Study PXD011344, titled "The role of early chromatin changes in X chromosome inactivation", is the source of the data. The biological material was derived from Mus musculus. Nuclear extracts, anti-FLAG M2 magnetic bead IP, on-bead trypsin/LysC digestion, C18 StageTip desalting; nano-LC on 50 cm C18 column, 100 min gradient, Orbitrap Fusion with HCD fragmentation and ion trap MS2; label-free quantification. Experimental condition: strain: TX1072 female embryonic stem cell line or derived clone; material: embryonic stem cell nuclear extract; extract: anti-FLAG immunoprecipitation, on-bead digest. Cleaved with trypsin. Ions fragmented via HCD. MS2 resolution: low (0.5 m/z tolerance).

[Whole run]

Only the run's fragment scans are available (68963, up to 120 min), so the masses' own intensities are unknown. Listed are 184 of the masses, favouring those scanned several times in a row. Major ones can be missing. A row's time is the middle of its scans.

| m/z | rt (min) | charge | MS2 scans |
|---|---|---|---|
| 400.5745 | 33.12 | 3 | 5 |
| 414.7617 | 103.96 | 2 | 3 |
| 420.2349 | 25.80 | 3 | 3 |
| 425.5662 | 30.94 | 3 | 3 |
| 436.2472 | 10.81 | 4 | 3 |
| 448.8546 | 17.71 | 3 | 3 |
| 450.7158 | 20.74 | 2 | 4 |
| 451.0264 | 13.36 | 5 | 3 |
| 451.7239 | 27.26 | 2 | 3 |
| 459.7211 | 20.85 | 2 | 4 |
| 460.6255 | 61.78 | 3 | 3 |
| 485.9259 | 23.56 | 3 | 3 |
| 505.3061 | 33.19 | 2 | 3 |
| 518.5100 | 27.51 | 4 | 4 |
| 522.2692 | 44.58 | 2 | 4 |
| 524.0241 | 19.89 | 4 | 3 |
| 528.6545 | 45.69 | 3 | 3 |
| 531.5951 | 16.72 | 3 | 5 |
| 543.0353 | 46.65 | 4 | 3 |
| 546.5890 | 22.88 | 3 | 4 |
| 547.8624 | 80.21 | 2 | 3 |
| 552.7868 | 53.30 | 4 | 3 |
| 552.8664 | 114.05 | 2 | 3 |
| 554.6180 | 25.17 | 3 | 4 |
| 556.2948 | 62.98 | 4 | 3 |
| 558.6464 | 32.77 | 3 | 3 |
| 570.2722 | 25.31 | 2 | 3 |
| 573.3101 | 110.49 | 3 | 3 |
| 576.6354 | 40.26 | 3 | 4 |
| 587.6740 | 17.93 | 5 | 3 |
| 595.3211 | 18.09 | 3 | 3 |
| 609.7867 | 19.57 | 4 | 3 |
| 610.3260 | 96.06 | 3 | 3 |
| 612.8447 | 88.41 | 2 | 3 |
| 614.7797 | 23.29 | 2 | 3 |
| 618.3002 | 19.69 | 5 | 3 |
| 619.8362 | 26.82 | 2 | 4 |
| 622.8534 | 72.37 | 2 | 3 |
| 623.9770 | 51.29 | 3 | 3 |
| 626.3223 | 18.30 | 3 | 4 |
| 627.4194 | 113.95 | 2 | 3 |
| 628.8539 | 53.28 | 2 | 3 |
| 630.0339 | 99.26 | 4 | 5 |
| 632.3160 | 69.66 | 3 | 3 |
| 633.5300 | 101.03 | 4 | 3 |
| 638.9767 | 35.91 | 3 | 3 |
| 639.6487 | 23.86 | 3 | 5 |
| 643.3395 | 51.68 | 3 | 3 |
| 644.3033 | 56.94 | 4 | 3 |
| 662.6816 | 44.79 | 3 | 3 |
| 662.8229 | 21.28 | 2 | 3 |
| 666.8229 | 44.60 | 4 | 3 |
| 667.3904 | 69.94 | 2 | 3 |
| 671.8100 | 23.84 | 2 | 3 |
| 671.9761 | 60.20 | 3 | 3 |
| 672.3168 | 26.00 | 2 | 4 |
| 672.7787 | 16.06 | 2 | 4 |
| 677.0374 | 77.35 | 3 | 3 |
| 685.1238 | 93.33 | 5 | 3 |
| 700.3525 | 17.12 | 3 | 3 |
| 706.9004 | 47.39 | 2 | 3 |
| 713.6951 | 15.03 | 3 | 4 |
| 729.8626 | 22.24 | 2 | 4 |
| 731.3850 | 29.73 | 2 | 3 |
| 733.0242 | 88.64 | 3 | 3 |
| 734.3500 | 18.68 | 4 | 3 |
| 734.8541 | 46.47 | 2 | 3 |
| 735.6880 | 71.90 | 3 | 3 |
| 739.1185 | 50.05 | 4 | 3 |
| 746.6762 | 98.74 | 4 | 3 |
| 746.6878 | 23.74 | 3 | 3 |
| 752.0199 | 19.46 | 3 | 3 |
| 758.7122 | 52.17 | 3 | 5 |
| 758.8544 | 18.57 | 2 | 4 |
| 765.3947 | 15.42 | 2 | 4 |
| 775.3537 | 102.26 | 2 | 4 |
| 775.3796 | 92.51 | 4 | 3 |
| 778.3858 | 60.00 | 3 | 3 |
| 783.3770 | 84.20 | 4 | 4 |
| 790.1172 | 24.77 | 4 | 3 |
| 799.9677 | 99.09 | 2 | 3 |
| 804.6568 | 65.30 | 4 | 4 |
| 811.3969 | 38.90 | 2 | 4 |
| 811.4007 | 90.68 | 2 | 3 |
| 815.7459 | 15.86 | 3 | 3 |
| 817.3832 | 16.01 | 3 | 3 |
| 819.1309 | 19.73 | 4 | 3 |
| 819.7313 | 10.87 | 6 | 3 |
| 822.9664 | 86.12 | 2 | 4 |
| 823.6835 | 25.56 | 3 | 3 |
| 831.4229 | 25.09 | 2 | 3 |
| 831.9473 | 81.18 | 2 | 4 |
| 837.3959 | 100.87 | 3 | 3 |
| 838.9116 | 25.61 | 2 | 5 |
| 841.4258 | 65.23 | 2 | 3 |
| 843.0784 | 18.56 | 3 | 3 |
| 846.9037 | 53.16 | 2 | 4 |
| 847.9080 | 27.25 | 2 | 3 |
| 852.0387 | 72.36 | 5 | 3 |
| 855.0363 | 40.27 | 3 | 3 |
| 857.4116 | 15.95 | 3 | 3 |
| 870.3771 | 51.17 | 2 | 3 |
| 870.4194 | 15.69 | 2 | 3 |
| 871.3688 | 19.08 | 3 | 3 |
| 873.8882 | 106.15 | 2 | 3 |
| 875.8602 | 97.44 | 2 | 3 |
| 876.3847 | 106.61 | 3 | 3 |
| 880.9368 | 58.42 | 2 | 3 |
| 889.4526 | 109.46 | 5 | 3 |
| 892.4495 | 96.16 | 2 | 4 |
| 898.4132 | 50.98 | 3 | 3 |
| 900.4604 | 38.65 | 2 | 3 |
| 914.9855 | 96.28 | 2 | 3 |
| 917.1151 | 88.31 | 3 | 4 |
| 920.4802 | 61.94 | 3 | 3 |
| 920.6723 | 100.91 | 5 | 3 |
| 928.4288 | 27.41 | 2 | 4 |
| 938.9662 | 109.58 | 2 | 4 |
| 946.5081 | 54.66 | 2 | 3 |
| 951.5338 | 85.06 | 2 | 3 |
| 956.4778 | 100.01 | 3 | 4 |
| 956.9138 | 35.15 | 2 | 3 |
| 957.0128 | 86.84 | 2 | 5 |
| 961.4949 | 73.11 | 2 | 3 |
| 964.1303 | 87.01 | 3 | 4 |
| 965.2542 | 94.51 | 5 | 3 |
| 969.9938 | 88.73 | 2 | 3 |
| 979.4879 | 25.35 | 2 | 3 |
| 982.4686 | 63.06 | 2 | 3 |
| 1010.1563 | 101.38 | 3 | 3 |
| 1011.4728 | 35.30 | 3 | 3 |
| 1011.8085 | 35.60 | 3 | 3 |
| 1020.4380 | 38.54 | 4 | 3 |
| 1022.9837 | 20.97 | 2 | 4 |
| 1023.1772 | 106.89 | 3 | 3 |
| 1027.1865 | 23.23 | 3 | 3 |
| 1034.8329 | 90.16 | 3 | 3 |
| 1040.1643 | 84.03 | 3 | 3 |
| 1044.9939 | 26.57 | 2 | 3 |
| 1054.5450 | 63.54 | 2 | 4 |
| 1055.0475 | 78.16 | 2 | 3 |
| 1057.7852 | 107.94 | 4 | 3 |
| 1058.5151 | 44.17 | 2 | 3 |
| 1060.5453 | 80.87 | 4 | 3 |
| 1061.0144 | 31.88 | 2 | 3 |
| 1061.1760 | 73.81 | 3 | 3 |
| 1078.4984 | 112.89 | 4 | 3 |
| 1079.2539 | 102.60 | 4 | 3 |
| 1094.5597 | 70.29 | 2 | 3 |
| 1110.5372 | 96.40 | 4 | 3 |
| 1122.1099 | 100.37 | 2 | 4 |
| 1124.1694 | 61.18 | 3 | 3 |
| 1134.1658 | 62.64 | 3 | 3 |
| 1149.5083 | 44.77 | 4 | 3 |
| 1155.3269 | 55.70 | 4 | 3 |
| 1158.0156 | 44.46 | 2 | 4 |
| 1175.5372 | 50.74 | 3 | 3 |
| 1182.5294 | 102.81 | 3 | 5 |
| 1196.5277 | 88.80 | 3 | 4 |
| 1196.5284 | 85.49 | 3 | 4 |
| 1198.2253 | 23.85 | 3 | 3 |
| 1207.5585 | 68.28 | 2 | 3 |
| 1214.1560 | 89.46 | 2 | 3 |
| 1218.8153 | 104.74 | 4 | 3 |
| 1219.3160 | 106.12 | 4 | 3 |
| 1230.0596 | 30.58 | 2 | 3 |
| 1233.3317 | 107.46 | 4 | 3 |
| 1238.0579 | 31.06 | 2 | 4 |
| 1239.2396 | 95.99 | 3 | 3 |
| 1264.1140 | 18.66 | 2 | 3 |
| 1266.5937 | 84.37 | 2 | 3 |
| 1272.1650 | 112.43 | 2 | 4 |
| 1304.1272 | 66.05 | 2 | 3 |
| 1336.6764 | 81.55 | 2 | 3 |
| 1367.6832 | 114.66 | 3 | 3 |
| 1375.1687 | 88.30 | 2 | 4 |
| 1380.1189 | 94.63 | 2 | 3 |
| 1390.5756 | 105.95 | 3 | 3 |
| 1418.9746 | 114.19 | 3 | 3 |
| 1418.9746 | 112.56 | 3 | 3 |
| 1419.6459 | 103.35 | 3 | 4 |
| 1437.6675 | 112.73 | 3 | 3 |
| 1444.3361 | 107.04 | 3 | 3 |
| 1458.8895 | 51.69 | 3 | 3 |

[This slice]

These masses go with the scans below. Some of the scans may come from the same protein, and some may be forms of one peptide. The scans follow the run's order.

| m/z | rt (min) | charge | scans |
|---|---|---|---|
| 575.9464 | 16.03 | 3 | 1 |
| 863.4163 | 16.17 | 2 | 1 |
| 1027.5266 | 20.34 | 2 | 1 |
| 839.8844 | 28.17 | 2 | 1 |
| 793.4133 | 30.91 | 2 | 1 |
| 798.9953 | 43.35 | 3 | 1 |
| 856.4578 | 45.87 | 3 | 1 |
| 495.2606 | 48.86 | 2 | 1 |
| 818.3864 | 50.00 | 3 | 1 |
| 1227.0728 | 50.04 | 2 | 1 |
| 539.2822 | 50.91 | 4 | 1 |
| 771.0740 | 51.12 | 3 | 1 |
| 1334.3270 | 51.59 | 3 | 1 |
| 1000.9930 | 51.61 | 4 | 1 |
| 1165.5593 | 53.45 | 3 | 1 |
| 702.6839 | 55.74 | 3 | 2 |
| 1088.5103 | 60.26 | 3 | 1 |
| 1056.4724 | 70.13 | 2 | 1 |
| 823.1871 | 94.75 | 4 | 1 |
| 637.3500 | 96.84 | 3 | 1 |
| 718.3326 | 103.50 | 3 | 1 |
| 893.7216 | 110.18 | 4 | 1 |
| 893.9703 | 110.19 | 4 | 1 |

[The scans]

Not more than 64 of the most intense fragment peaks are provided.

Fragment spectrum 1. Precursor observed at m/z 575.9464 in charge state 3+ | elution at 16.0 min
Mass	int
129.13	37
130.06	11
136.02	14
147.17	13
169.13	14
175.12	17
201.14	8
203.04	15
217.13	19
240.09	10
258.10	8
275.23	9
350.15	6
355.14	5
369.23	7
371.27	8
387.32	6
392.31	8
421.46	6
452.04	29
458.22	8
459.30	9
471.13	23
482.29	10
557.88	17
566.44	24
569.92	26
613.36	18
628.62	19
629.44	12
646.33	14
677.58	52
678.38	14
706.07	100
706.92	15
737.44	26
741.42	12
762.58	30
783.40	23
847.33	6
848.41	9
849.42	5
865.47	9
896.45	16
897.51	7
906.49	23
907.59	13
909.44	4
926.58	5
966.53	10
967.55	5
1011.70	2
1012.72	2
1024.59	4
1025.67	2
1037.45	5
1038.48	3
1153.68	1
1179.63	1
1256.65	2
Ions assigned: 706.07 (y12²⁺); 677.58 (y11²⁺); 762.58 (y13²⁺); 452.04 (y11³⁺); 569.92 (parent-H2O³⁺); 471.13 (y12³⁺); 783.40 (y6); 628.62 (y10²⁺); 175.12 (y1); 896.45 (y7); 203.04 (b2); 646.33 (y5); 392.31 (y6²⁺); 897.51 (y7 M+1); 355.14 (b4-H2O); 1024.59 (y8); 1256.65 (y10); 1025.67 (y8 M+1); 1153.68 (y9)
Possible peptides: {"SDLGPCEKIHDENLR": "secure"}

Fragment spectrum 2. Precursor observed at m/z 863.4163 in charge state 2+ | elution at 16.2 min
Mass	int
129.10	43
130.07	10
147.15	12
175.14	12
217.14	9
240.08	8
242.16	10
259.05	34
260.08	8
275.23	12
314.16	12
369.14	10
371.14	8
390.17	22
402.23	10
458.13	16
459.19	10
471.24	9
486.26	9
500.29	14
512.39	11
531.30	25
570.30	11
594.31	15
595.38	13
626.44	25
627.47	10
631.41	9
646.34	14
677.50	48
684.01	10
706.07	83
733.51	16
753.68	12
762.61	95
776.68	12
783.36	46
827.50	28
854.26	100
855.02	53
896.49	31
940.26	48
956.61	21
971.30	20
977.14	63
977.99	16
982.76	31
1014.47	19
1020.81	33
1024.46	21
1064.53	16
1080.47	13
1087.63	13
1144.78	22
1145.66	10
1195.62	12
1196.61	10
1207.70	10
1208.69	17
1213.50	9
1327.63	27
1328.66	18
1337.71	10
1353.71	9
Same neutral mass as scan 1, at another charge and at about the same time. Recurring here: that scan's y5, y6, y7, y8, y11²⁺, y12²⁺ and y13²⁺.
Ions assigned: 854.26 (parent-H2O²⁺); 762.61 (y13²⁺); 706.07 (y12²⁺); 677.50 (y11²⁺); 783.36 (y6); 896.49 (y7); 531.30 (y4); 1024.46 (y8); 646.34 (y5); 1080.47 (b10); 1195.62 (b11); 175.14 (y1 or a2); 1196.61 (b11 M+1); 402.23 (y3); 1353.71 (y11)
Possible peptides: {"SDLGPCEKIHDENLR": "secure"}

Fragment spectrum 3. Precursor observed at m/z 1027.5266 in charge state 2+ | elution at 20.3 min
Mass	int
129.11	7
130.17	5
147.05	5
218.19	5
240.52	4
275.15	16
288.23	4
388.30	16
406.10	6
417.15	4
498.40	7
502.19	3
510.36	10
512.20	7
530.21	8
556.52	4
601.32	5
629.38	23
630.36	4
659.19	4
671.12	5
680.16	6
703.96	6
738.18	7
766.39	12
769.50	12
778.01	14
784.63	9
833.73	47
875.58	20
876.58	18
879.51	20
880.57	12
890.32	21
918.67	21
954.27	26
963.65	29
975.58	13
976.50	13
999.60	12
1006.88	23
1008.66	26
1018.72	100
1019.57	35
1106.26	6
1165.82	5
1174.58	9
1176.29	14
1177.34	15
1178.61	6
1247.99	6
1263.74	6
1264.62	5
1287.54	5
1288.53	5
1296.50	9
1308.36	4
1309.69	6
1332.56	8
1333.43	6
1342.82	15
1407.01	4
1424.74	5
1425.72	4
Ions assigned: no assignments
Possible peptides: not identified

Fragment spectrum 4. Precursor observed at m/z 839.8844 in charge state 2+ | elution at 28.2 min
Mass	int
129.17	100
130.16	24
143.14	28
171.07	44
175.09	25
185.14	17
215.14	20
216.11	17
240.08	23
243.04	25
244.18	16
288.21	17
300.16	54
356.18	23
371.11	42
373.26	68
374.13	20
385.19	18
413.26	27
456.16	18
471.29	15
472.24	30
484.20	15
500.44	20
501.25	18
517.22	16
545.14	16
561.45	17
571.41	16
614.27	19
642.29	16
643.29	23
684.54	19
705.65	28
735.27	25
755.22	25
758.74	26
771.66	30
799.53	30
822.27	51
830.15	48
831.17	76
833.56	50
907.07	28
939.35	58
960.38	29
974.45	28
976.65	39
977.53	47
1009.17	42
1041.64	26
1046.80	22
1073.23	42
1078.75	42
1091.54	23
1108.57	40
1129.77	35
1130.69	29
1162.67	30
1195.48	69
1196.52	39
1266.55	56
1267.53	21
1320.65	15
Ions assigned: 129.17 (y1-H2O); 831.17 (parent-H2O²⁺); 1195.48 (y11); 1266.55 (y12); 300.16 (b3); 977.53 (y9); 171.07 (b2); 1108.57 (y10); 1196.52 (y11 M+1); 960.38 (y9-NH3); 143.14 (a2); 413.26 (b4); 1267.53 (y12 M+1); 385.19 (a4); 571.41 (b6); 484.20 (b5)
Possible peptides: {"AVELASMQDANGSEEK": "secure"}

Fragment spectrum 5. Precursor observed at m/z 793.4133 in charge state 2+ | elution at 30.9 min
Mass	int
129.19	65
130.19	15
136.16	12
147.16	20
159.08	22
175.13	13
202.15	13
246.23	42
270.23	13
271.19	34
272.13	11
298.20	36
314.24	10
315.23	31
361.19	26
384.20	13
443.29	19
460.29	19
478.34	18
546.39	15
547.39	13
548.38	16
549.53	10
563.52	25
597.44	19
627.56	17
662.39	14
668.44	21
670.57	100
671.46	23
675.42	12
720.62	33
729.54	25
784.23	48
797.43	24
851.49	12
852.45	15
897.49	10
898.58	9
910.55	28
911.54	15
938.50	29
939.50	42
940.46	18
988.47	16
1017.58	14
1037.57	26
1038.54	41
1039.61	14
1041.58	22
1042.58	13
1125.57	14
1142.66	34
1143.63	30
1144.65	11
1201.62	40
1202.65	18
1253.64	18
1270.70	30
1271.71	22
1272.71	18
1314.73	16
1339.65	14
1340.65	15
Ions assigned: no assignments
Possible peptides: no peptide assigned

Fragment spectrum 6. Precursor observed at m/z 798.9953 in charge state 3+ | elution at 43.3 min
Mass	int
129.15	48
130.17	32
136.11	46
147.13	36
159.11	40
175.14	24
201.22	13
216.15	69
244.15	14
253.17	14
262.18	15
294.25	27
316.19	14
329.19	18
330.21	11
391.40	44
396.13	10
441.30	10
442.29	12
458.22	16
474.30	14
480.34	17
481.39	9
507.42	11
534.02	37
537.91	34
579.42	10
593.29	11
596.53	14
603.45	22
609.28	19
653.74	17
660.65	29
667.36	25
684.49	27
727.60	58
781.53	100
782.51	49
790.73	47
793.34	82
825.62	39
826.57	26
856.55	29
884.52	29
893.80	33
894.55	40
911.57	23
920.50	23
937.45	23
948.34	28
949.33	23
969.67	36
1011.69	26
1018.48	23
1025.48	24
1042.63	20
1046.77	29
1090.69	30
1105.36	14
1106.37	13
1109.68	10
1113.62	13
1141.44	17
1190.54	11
Ions assigned: 793.34 (parent-H2O³⁺); 216.15 (b2); 727.60 (y17³⁺); 129.15 (y1-H2O); 159.11 (imm. W); 825.62 (y13²⁺); 147.13 (y1); 969.67 (y15²⁺); 537.91 (y8²⁺); 893.80 (b15²⁺ or y14²⁺); 1090.69 (y17²⁺); 660.65 (y10²⁺); 948.34 (b8); 294.25 (y2); 937.45 (y7); 920.50 (y7-NH3 or a8); 603.45 (y9²⁺); 1042.63 (b17-H2O²⁺); 609.28 (y4 or b5); 329.19 (b3); 480.34 (y3); 458.22 (b4); 1190.54 (b10)
Possible peptides: {"SQLEC(triox)HSDQNMHQAEEWFK": "probable"}

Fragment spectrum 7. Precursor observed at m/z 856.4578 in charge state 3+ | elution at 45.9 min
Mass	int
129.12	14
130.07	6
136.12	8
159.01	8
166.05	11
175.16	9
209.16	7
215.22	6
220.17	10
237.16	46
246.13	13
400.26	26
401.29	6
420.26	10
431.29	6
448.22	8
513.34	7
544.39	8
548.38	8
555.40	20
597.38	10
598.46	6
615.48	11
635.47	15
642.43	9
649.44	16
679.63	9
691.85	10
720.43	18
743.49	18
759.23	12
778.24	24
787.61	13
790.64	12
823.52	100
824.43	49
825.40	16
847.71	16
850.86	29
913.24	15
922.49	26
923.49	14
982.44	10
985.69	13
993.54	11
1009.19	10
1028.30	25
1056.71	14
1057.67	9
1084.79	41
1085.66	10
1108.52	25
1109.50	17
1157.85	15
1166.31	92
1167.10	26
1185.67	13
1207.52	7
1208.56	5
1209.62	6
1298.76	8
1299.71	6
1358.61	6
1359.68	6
Ions assigned: 823.52 (y20³⁺); 1166.31 (y19²⁺); 237.16 (b2); 1084.79 (y18²⁺); 850.86 (parent-H2O³⁺); 400.26 (b3); 1028.30 (y17²⁺); 743.49 (y6); 847.71 (b14-H2O²⁺); 635.47 (b10²⁺); 913.24 (b15²⁺); 1056.71 (y9); 129.12 (y1-H2O); 985.69 (y8); 1185.67 (y10); 615.48 (y5); 691.85 (b11²⁺); 597.38 (y5-H2O); 642.43 (b5); 1057.67 (y9 M+1); 136.12 (imm. Y); 1298.76 (y11); 544.39 (y4); 209.16 (a2); 513.34 (b4); 401.29 (b3 M+1); 431.29 (y3); 1299.71 (y11 M+1)
Possible peptides: {"VHYLEQQNKEIEAEIQALRQK": "secure"}

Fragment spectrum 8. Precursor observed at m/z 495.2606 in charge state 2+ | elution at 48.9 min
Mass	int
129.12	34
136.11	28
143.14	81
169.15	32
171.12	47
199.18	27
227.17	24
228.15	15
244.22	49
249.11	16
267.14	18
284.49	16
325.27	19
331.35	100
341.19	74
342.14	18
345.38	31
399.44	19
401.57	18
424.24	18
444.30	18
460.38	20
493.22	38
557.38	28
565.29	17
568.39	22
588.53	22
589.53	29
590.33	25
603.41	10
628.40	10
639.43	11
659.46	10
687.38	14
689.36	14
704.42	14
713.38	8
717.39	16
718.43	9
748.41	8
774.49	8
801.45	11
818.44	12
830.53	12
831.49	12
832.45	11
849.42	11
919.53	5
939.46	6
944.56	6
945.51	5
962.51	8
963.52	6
Ions assigned: 331.35 (y2 or b4); 129.12 (b2); 588.53 (b7); 460.38 (b5); 659.46 (y6 or b8)
Possible peptides: {"GATTEGAARR": "uncertain"}

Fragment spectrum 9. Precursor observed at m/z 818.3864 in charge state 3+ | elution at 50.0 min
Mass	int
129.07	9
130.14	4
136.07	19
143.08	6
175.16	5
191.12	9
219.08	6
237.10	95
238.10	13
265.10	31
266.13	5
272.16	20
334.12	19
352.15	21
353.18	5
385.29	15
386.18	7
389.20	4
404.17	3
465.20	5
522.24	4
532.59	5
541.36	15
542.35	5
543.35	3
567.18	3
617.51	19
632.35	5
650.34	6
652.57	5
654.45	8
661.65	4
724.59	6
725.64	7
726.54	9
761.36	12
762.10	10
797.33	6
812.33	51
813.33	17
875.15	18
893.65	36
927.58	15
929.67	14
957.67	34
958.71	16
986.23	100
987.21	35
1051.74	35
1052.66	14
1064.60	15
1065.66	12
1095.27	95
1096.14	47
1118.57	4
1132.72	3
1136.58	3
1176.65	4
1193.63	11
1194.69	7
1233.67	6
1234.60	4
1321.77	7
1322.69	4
Ions assigned: 986.23 (y19²⁺); 237.10 (a2); 1095.27 (y21²⁺); 893.65 (y16²⁺); 1051.74 (y20²⁺); 957.67 (y18²⁺); 265.10 (b2); 352.15 (b3); 272.16 (y2); 334.12 (b3-H2O); 136.07 (imm. Y); 385.29 (y3); 541.36 (y5); 1064.60 (y10); 927.58 (y9); 1065.66 (y10 M+1); 761.36 (y14²⁺); 1193.63 (y11); 654.45 (y6); 1321.77 (y12); 1194.69 (y11 M+1); 650.34 (b7-H2O); 542.35 (y5 M+1); 175.16 (y1); 353.18 (b3 M+1); 465.20 (b4-H2O); 522.24 (b5-H2O); 1322.69 (y12 M+1); 661.65 (y12²⁺)
Possible peptides: {"TYSMGGAYTAEQEHDSAIGVIPR": "secure"}

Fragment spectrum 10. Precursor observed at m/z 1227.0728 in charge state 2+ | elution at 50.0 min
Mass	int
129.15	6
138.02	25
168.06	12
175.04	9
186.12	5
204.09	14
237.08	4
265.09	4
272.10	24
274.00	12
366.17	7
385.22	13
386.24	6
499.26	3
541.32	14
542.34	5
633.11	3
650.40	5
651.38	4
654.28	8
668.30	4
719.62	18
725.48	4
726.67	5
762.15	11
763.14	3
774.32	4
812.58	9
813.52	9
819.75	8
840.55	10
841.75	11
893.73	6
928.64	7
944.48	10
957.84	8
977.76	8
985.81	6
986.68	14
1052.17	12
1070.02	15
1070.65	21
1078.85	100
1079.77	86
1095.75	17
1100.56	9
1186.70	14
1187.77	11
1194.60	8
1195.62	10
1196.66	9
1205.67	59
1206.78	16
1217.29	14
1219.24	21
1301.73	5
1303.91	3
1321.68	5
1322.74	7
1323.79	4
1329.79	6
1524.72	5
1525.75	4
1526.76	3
The same neutral mass as scan 9, in a different charge state and at about the same time. Recurring here: scan 9's b2, y1, y2, y3, y5, y6, y12 and y16²⁺.
Ions assigned: 272.10 (y2); 541.32 (y5); 385.22 (y3); 175.04 (y1); 812.58 (y8); 654.28 (y6); 893.73 (y16²⁺); 650.40 (b7-H2O); 542.34 (y5 M+1); 1321.68 (y12); 668.30 (b7); 265.09 (b2); 237.08 (a2); 725.48 (y7)
Possible peptides: {"TYSMGGAYTAEQEHDSAIGVIPR": "probable"}

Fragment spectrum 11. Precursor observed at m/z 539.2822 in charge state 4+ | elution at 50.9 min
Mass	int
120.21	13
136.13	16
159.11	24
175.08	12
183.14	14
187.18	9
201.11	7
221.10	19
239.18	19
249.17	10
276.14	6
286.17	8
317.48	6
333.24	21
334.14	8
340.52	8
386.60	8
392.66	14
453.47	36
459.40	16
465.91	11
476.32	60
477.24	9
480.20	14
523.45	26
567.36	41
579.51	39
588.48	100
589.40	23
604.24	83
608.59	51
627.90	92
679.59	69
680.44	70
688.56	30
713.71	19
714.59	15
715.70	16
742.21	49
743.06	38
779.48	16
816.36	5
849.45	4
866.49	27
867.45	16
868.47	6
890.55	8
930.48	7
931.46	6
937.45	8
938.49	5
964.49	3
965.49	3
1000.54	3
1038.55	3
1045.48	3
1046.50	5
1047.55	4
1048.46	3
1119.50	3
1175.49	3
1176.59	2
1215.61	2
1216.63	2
Ions assigned: 588.48 (b11²⁺); 680.44 (y5); 679.59 (b13-H2O²⁺); 567.36 (y4); 579.51 (b11-H2O²⁺); 688.56 (b13²⁺); 866.49 (y7); 159.11 (imm. W); 333.24 (y2); 221.10 (b2-H2O); 239.18 (b2); 779.48 (y6); 459.40 (b13³⁺); 867.45 (y7 M+1); 392.66 (b11³⁺); 480.20 (y3); 1046.50 (b10); 849.45 (y7-NH3); 1047.55 (b10 M+1); 1175.49 (b11); 1176.59 (b11 M+1)
Possible peptides: {"HTLGGHRDATEISVLSFWK": "secure"}

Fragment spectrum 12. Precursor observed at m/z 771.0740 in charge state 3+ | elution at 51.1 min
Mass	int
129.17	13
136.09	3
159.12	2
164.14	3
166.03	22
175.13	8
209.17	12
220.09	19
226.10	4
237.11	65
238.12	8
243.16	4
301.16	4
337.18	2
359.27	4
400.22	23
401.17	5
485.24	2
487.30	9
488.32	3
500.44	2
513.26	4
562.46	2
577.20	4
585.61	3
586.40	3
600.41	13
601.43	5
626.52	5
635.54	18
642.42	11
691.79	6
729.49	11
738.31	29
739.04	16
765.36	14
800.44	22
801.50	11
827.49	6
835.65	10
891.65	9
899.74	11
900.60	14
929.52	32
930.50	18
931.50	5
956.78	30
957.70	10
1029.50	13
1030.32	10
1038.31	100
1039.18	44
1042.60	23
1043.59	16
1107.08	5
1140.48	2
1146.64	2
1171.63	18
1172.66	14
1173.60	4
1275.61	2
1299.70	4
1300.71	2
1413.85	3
Against scan 7, this peptide measures about 256.15 Da lighter. The peaks in common include scan 7's b2, b3, b4, b5, b10²⁺ and b11²⁺. Shifted by that mass: scan 7's y3 to 175.13 (y1 here), y5 to 359.27 (y3 here), y6 to 487.30 (y4 here), y8 to 729.49 (y6 here), y9 to 800.44 (y7 here).
Ions assigned: 1038.31 (y17²⁺); 237.11 (b2); 929.52 (y8); 956.78 (y16²⁺); 738.31 (y18³⁺); 1042.60 (y9); 400.22 (b3); 800.44 (y7); 220.09 (b2-NH3); 1171.63 (y10); 930.50 (y8 M+1); 635.54 (b10²⁺); 1043.59 (y9 M+1); 1172.66 (y10 M+1); 765.36 (parent-H2O³⁺); 1029.50 (y17-NH3²⁺ or y17-H2O²⁺); 600.41 (y5); 209.17 (a2); 729.49 (y6); 899.74 (y15²⁺); 642.42 (b5); 801.50 (y7 M+1); 835.65 (y14²⁺); 487.30 (y4); 175.13 (y1); 691.79 (b11²⁺); 626.52 (b10-H2O²⁺); 601.43 (y5 M+1); 401.17 (b3 M+1); 513.26 (b4); 359.27 (y3); 1299.70 (y11); 1413.85 (y12); 488.32 (y4 M+1); 136.09 (imm. Y); 1140.48 (b9); 1300.71 (y11 M+1)
Possible peptides: {"VHYLEQQNKEIEAEIQALR": "secure"}

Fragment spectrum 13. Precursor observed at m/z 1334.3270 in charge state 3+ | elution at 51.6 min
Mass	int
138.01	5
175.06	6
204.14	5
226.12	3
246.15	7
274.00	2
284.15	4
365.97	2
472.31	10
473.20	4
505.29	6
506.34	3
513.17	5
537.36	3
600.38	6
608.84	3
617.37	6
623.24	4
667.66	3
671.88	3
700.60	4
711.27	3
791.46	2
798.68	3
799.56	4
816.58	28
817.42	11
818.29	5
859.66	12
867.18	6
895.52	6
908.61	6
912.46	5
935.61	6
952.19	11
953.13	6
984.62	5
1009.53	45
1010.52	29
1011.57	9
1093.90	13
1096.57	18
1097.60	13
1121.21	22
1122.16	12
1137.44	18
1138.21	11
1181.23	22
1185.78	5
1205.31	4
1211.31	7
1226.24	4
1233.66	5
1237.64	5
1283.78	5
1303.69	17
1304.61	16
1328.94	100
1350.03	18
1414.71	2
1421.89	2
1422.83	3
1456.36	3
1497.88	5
Ions assigned: 1009.53 (y9); 1010.52 (y9 M+1); 816.58 (y15²⁺); 1096.57 (y10); 1137.44 (y22²⁺); 1350.03 (y26²⁺); 1303.69 (b13); 1304.61 (b13 M+1); 1093.90 (y21²⁺); 1097.60 (y10 M+1); 952.19 (y18²⁺); 472.31 (y4); 246.15 (y2); 617.37 (y11²⁺); 908.61 (b18²⁺); 600.38 (y5); 175.06 (y1); 505.29 (y9²⁺); 1185.78 (b24²⁺); 912.46 (y8); 1233.66 (y11); 473.20 (y4 M+1)
Possible peptides: {"TSASDLSRGEGLEPQAESPSVLGTPISTHSPPSQQPEAR": "secure"}

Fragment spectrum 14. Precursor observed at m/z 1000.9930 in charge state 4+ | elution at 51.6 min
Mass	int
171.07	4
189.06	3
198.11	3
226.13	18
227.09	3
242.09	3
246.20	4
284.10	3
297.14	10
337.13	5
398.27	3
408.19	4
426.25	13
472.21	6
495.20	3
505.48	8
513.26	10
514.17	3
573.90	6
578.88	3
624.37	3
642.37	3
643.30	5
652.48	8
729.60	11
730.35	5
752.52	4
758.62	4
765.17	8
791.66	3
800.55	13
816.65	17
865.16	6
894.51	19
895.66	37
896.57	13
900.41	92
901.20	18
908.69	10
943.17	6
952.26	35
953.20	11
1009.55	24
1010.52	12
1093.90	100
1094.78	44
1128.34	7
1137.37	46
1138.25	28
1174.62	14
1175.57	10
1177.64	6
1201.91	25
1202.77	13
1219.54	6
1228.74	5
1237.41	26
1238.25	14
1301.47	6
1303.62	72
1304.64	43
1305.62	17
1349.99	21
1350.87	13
Same neutral mass as scan 13, in a different charge state and at about the same time. Shared peaks include that scan's y4, y9, y9²⁺, y15²⁺, y18²⁺, y21²⁺, y22²⁺ and y26²⁺.
Ions assigned: 1093.90 (y21²⁺); 900.41 (y26³⁺); 1303.62 (b13); 1137.37 (y22²⁺); 1304.64 (b13 M+1); 895.66 (y17²⁺); 952.26 (y18²⁺); 1237.41 (y24²⁺); 1201.91 (y23²⁺); 1009.55 (y9); 1349.99 (y26²⁺); 816.65 (y15²⁺); 1174.62 (b12); 800.55 (b16²⁺ or b8-H2O); 1010.52 (y9 M+1); 729.60 (y21³⁺); 908.69 (b18²⁺); 1175.57 (b12 M+1); 765.17 (b15²⁺); 505.48 (y9²⁺); 652.48 (b13²⁺); 472.21 (y4); 865.16 (b17²⁺); 1301.47 (y25²⁺); 246.20 (y2); 171.07 (b2-H2O); 408.19 (y7²⁺); 758.62 (y22³⁺); 242.09 (b3-H2O); 189.06 (b2)
Possible peptides: {"TSASDLSRGEGLEPQAESPSVLGTPISTHSPPSQQPEAR": "probable"}

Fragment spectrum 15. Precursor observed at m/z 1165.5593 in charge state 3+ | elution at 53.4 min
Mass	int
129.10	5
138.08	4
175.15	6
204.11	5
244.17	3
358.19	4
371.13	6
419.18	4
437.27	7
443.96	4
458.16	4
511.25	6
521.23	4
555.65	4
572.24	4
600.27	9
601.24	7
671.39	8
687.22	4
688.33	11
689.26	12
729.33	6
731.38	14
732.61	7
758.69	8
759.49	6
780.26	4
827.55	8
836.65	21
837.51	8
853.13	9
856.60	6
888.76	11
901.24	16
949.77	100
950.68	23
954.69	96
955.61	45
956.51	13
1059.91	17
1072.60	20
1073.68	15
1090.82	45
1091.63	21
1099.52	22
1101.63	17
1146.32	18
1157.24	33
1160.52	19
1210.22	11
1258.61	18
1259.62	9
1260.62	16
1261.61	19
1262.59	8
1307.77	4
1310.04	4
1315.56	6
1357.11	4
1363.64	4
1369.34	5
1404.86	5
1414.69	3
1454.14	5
Ions assigned: 949.77 (y17²⁺); 954.69 (b28³⁺); 1090.82 (y20²⁺); 901.24 (y16²⁺); 731.38 (y7); 689.26 (y19-H2O³⁺); 688.33 (b9); 827.55 (y8-NH3); 1315.56 (b14); 129.10 (y1-H2O); 521.23 (y5); 358.19 (y4); 244.17 (y2)
Possible peptides: {"GGGGGISDSGWQQQPGQPPPHSTWNHLPLYGGPK": "probable"}

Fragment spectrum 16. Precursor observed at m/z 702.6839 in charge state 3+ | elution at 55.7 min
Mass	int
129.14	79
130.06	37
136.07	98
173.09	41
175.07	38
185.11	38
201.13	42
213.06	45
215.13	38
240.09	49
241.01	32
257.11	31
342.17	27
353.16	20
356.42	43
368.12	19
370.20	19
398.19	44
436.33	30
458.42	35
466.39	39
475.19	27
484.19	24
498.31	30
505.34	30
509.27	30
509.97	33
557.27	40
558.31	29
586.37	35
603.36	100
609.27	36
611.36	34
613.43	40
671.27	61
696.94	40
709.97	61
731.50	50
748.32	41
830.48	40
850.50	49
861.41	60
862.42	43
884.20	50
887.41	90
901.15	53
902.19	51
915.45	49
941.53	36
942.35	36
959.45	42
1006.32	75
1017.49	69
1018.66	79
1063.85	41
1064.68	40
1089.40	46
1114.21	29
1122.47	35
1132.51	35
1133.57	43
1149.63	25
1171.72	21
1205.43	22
Ions assigned: 671.27 (y5); 959.45 (y9); 466.39 (b9²⁺); 175.07 (y1); 509.97 (b10²⁺); 498.31 (y4-NH3); 484.19 (a5)
Possible peptides: {"QPQASQGHPSQSGSGRSPRR picked at isotope +1": "outside chance", "RGSGDTSSLIDPDTSLSELR": "outside chance"}
The fragments do not clearly separate these candidates.

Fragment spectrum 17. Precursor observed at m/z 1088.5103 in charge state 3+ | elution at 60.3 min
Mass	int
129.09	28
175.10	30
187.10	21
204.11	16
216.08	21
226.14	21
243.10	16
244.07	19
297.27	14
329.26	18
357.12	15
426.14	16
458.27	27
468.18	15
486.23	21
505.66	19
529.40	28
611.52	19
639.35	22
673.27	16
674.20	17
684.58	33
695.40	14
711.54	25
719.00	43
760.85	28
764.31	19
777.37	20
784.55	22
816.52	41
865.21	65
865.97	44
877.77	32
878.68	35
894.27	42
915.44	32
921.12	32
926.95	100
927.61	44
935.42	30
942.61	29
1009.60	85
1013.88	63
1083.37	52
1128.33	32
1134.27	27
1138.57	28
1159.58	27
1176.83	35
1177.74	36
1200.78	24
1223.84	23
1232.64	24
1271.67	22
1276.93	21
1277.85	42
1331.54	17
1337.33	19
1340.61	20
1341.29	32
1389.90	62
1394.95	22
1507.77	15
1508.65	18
Ions assigned: 926.95 (y26³⁺); 1009.60 (y9); 865.21 (b17²⁺); 1389.90 (y26²⁺); 816.52 (y15²⁺ or b17-H3PO4²⁺); 1176.83 (b23²⁺ or y22²⁺); 1341.29 (y25²⁺); 1128.33 (b22²⁺ or y22-H3PO4²⁺); 935.42 (y17²⁺); 175.10 (y1); 458.27 (a5); 1232.64 (y23-H2O²⁺); 1276.93 (y24²⁺); 216.08 (a3); 187.10 (b2); 226.14 (b3-H2O); 486.23 (b5); 764.31 (b8-H2O); 244.07 (b3); 329.26 (a4); 357.12 (b4); 468.18 (b5-H2O)
Possible peptides: {"GEGLEPQAESPSVLGT(ph)PISTHSPPSQQPEAR": "outside chance", "GEGLEPQAESPSVLGTPISTHS(ph)PPSQQPEAR": "outside chance", "GEGLEPQAESPSVLGTPISTHSPPS(ph)QQPEAR": "outside chance"}
The site of the modification is ambiguous.

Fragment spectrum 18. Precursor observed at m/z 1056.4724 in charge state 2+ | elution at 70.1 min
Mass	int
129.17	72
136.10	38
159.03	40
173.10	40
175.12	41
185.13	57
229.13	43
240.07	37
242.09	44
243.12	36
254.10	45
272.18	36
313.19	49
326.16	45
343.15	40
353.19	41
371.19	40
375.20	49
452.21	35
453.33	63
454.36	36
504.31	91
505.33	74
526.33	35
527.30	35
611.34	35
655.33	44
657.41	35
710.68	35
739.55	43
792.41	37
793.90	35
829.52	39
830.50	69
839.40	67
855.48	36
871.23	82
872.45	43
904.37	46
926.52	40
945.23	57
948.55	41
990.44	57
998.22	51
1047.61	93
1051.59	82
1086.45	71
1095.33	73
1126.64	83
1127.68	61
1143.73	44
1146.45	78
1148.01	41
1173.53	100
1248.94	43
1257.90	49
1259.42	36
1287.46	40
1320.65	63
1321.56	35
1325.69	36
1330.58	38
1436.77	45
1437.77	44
Ions assigned: 1173.53 (y11); 1047.61 (parent-H2O²⁺); 1086.45 (y10); 839.40 (y7); 1320.65 (y12); 185.13 (b2); 926.52 (y8); 343.15 (b4); 792.41 (b8); 243.12 (y2); 1321.56 (y12 M+1)
Possible peptides: {"ALASNTSFFSGCSPIQEESH": "probable"}

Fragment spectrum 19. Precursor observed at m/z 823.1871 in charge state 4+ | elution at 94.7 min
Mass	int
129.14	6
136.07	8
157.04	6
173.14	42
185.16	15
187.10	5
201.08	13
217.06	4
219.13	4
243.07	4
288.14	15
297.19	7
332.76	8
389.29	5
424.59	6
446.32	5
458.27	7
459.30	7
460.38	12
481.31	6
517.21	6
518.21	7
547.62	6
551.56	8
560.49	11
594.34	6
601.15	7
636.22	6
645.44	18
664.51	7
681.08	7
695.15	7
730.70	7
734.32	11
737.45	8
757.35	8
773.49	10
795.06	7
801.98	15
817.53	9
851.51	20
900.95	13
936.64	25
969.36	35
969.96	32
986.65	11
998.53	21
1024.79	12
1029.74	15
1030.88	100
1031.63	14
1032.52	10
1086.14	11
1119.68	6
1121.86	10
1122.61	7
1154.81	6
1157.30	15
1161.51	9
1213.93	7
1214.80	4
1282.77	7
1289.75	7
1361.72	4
Ions assigned: 1030.88 (y30³⁺); 173.14 (a2); 969.36 (y28³⁺); 936.64 (y17²⁺); 998.53 (y29³⁺); 851.51 (y15²⁺); 645.44 (y11²⁺); 288.14 (y2); 1157.30 (y22²⁺); 1029.74 (y19²⁺); 801.98 (y14²⁺); 201.08 (b2); 900.95 (y16²⁺); 1086.14 (y20²⁺); 734.32 (y6); 560.49 (b12²⁺); 1121.86 (y21²⁺); 1161.51 (y10); 737.45 (y13²⁺); 518.21 (y4); 601.15 (y16³⁺); 1289.75 (y11); 795.06 (b17²⁺); 157.04 (y1-H2O); 1119.68 (b12)
Possible peptides: {"SLPSPSSAHLAALSVAVVELAKEQGITDDDLR": "secure"}

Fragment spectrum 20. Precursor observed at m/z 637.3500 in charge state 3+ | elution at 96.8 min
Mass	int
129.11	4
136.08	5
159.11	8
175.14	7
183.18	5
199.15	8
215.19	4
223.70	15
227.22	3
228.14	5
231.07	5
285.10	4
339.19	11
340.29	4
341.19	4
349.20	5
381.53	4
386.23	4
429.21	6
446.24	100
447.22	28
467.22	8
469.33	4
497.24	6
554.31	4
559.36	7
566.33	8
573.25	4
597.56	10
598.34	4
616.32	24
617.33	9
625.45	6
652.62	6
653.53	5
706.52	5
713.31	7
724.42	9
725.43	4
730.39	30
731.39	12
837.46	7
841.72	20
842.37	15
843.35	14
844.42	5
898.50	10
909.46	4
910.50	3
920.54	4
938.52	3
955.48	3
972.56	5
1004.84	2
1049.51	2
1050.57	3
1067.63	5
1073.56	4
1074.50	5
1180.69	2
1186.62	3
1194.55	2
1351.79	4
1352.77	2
Ions assigned: 446.24 (y4); 730.39 (y7); 447.22 (y4 M+1); 616.32 (y6); 223.70 (y4²⁺); 731.39 (y7 M+1); 617.33 (y6 M+1); 724.42 (b7); 159.11 (b2); 559.36 (y5); 175.14 (y1); 837.46 (b8); 625.45 (b6); 497.24 (b5); 429.21 (y4-NH3); 972.56 (y9); 1067.63 (b10); 349.20 (y3); 228.14 (a3); 1351.79 (b13); 725.43 (b7 M+1); 1073.56 (y10); 341.19 (a4); 469.33 (a5); 955.48 (y9-NH3); 938.52 (b9); 1050.57 (b10-NH3); 1186.62 (y11); 1180.69 (b11); 1352.77 (b13 M+1)
Possible peptides: {"ASPLQQVLTELNGIPSSR": "secure"}

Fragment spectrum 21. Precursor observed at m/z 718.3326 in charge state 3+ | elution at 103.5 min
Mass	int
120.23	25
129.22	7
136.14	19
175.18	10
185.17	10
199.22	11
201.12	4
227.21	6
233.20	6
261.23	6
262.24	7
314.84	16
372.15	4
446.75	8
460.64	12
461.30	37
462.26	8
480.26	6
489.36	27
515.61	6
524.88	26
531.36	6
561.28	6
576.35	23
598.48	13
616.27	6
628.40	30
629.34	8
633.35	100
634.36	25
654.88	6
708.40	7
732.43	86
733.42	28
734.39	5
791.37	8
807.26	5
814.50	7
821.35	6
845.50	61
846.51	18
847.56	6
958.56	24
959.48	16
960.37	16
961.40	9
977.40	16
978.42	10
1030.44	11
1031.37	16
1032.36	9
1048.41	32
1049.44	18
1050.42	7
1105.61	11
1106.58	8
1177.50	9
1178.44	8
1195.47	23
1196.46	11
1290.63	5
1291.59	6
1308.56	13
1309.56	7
Ions assigned: 633.35 (y6); 732.43 (y7); 845.50 (y8); 461.30 (y4); 1048.41 (b10); 733.42 (y7 M+1); 489.36 (b9²⁺); 524.88 (b10²⁺); 634.36 (y6 M+1); 120.23 (imm. F); 958.56 (y9); 576.35 (y5); 1195.47 (b11); 846.51 (y8 M+1); 1049.44 (b10 M+1); 1031.37 (b10-NH3); 977.40 (b9); 959.48 (y9 M+1); 598.48 (b11²⁺); 1308.56 (b12); 1030.44 (b10-H2O); 1196.46 (b11 M+1); 1105.61 (y10); 175.18 (y1); 978.42 (b9 M+1); 1177.50 (b11-H2O); 1032.36 (b10-NH3 M+1); 1178.44 (b11-H2O M+1); 462.26 (y4 M+1); 1106.58 (y10 M+1); 1309.56 (b12 M+1); 262.24 (y2); 561.28 (a5); 654.88 (b12²⁺); 616.27 (y6-NH3); 1291.59 (b12-NH3); 1290.63 (b12-H2O); 372.15 (y3-H2O)
Possible peptides: {"QM(ox)E(-h2o)VCEVCGAFLIVGDAQSR": "uncertain", "QM(ox)EVCE(-h2o)VCGAFLIVGDAQSR": "uncertain"}
The site of the modification is ambiguous.

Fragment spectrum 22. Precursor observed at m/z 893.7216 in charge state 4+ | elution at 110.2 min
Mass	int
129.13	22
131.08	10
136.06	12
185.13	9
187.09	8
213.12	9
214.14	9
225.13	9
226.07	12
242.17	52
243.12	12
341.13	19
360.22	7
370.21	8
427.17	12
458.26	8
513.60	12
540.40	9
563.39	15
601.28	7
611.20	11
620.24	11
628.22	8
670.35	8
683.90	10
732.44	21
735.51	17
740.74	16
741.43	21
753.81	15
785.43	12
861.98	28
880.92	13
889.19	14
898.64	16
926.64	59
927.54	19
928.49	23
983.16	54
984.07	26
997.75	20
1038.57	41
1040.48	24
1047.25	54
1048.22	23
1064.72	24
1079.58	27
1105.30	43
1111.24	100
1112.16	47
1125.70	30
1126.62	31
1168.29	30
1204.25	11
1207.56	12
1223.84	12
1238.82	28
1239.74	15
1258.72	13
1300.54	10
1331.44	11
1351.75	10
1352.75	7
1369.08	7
Ions assigned: 1111.24 (y20²⁺); 926.64 (y17²⁺); 1047.25 (y19²⁺); 983.16 (y18²⁺); 242.17 (b2); 1125.70 (b10); 861.98 (y16²⁺); 1238.82 (b11); 1040.48 (y28³⁺); 129.13 (y1-H2O); 341.13 (b3); 740.74 (b13²⁺ or y14²⁺); 563.39 (b10²⁺); 1239.74 (b11 M+1); 1207.56 (y11); 1331.44 (y24²⁺); 620.24 (b11²⁺); 1351.75 (b12); 225.13 (b2-NH3); 214.14 (a2); 670.35 (b6); 1352.75 (b12 M+1)
Possible peptides: {"IQVLTDKIDVLLQQIEELGSEGKVEEAQGMMK": "probable"}

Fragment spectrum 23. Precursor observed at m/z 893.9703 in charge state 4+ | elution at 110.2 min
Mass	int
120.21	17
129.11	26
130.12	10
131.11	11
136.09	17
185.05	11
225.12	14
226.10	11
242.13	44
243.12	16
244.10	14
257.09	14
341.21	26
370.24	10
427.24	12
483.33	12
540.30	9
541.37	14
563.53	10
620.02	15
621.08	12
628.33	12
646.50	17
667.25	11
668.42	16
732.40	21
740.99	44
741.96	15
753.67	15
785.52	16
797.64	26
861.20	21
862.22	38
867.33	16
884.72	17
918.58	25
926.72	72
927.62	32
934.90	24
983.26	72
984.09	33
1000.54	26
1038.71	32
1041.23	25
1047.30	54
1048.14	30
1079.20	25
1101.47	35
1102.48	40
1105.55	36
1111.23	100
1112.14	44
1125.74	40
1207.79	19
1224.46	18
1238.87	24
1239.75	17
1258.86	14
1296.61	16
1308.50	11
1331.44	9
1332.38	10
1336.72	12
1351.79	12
Ions assigned: 1111.23 (y20²⁺ or y30³⁺); 983.26 (y18²⁺); 926.72 (y17²⁺); 1047.30 (y19²⁺); 242.13 (b2); 1125.74 (b10); 862.22 (y16²⁺); 341.21 (b3); 129.11 (y1-H2O); 797.64 (y15²⁺); 1238.87 (b11); 861.20 (b15²⁺); 1207.79 (y11); 1224.46 (y22²⁺); 1239.75 (b11 M+1); 620.02 (b11²⁺); 225.12 (b2-NH3); 1336.72 (y12); 1351.79 (b12); 563.53 (b10²⁺); 1331.44 (y24²⁺)
Possible peptides: {"IQVLTDKIDVLLQQIEELGSEGKVEEAQGMMK picked at isotope +1": "probable"}

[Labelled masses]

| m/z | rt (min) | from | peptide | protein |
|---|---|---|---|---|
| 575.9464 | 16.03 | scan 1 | SDLGPCEKIHDENLR | Luc7l3 |
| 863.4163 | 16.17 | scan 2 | SDLGPCEKIHDENLR | Luc7l3 |
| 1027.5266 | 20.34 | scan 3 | unassigned | - |
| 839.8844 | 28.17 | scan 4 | AVELASMQDANGSEEK | Mideas |
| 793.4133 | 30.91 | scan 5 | unassigned | - |
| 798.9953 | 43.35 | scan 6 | SQLEC(triox)HSDQNMHQAEEWFK | Nefm |
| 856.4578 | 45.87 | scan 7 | VHYLEQQNKEIEAEIQALRQK | Nefm |
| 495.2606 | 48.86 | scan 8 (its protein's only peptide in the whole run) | GATTEGAARR (uncertain) | Fpgs, if the peptide is right (rests on one peptide) |
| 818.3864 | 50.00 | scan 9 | TYSMGGAYTAEQEHDSAIGVIPR | Kif4 |
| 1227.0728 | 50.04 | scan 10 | TYSMGGAYTAEQEHDSAIGVIPR | Kif4 |
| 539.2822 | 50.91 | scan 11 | HTLGGHRDATEISVLSFWK | Arhgap21 |
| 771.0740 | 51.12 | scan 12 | VHYLEQQNKEIEAEIQALR | Nefm |
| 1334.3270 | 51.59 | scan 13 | TSASDLSRGEGLEPQAESPSVLGTPISTHSPPSQQPEAR | Arhgap21 |
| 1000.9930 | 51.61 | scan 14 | TSASDLSRGEGLEPQAESPSVLGTPISTHSPPSQQPEAR | Arhgap21 |
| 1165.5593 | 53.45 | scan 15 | GGGGGISDSGWQQQPGQPPPHSTWNHLPLYGGPK | Mideas |
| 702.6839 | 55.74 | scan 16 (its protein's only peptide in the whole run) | QPQASQGHPSQSGSGRSPRR picked at isotope +1 (only a guess) | Flg2, a contaminant, if the peptide is right (rests on one peptide) |
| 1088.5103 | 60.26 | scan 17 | GEGLEPQAESPSVLGT(ph)PISTHSPPSQQPEAR (only a guess) | Arhgap21, if the peptide is right |
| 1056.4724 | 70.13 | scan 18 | ALASNTSFFSGCSPIQEESH | Kif4 |
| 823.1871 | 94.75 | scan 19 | SLPSPSSAHLAALSVAVVELAKEQGITDDDLR | Tut4 |
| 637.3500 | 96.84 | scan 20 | ASPLQQVLTELNGIPSSR | Riox1 |
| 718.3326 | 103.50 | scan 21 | QM(ox)E(-h2o)VCEVCGAFLIVGDAQSR (site uncertain) | Luc7l3 |
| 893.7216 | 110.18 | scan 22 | IQVLTDKIDVLLQQIEELGSEGKVEEAQGMMK | Luc7l3 |
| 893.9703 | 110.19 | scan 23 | IQVLTDKIDVLLQQIEELGSEGKVEEAQGMMK picked at isotope +1 | Luc7l3 |

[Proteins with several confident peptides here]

- Scans 1, 2, 21, 22 and 23: 3 peptides of Luc7-like protein 3 (Luc7l3, Q5SUF2). These scans cover residues 53-67, 129-160 and 188-207 of its 432 residues.
- Scans 4 and 15: 2 peptides of Mitotic deacetylase associated SANT domain protein (Mideas, E9Q2I4). These scans cover residues 113-146 and 468-483 of its 1089 residues.
- Scans 6, 7 and 12: 3 peptides of Neurofilament medium polypeptide (Nefm, P08553). These scans cover residues 117-137 and 273-291 of its 848 residues.
- Scans 9, 10 and 18: 2 peptides of Chromosome-associated kinesin KIF4 (Kif4, P33174). These scans cover residues 95-117 and 1212-1231 of its 1231 residues.
- Scans 11, 13 and 14: 2 peptides of Rho GTPase-activating protein 21 (Arhgap21, Q6DFV3). These scans cover residues 1789-1807 and 1847-1885 of its 1945 residues. Scan 17 may belong here too.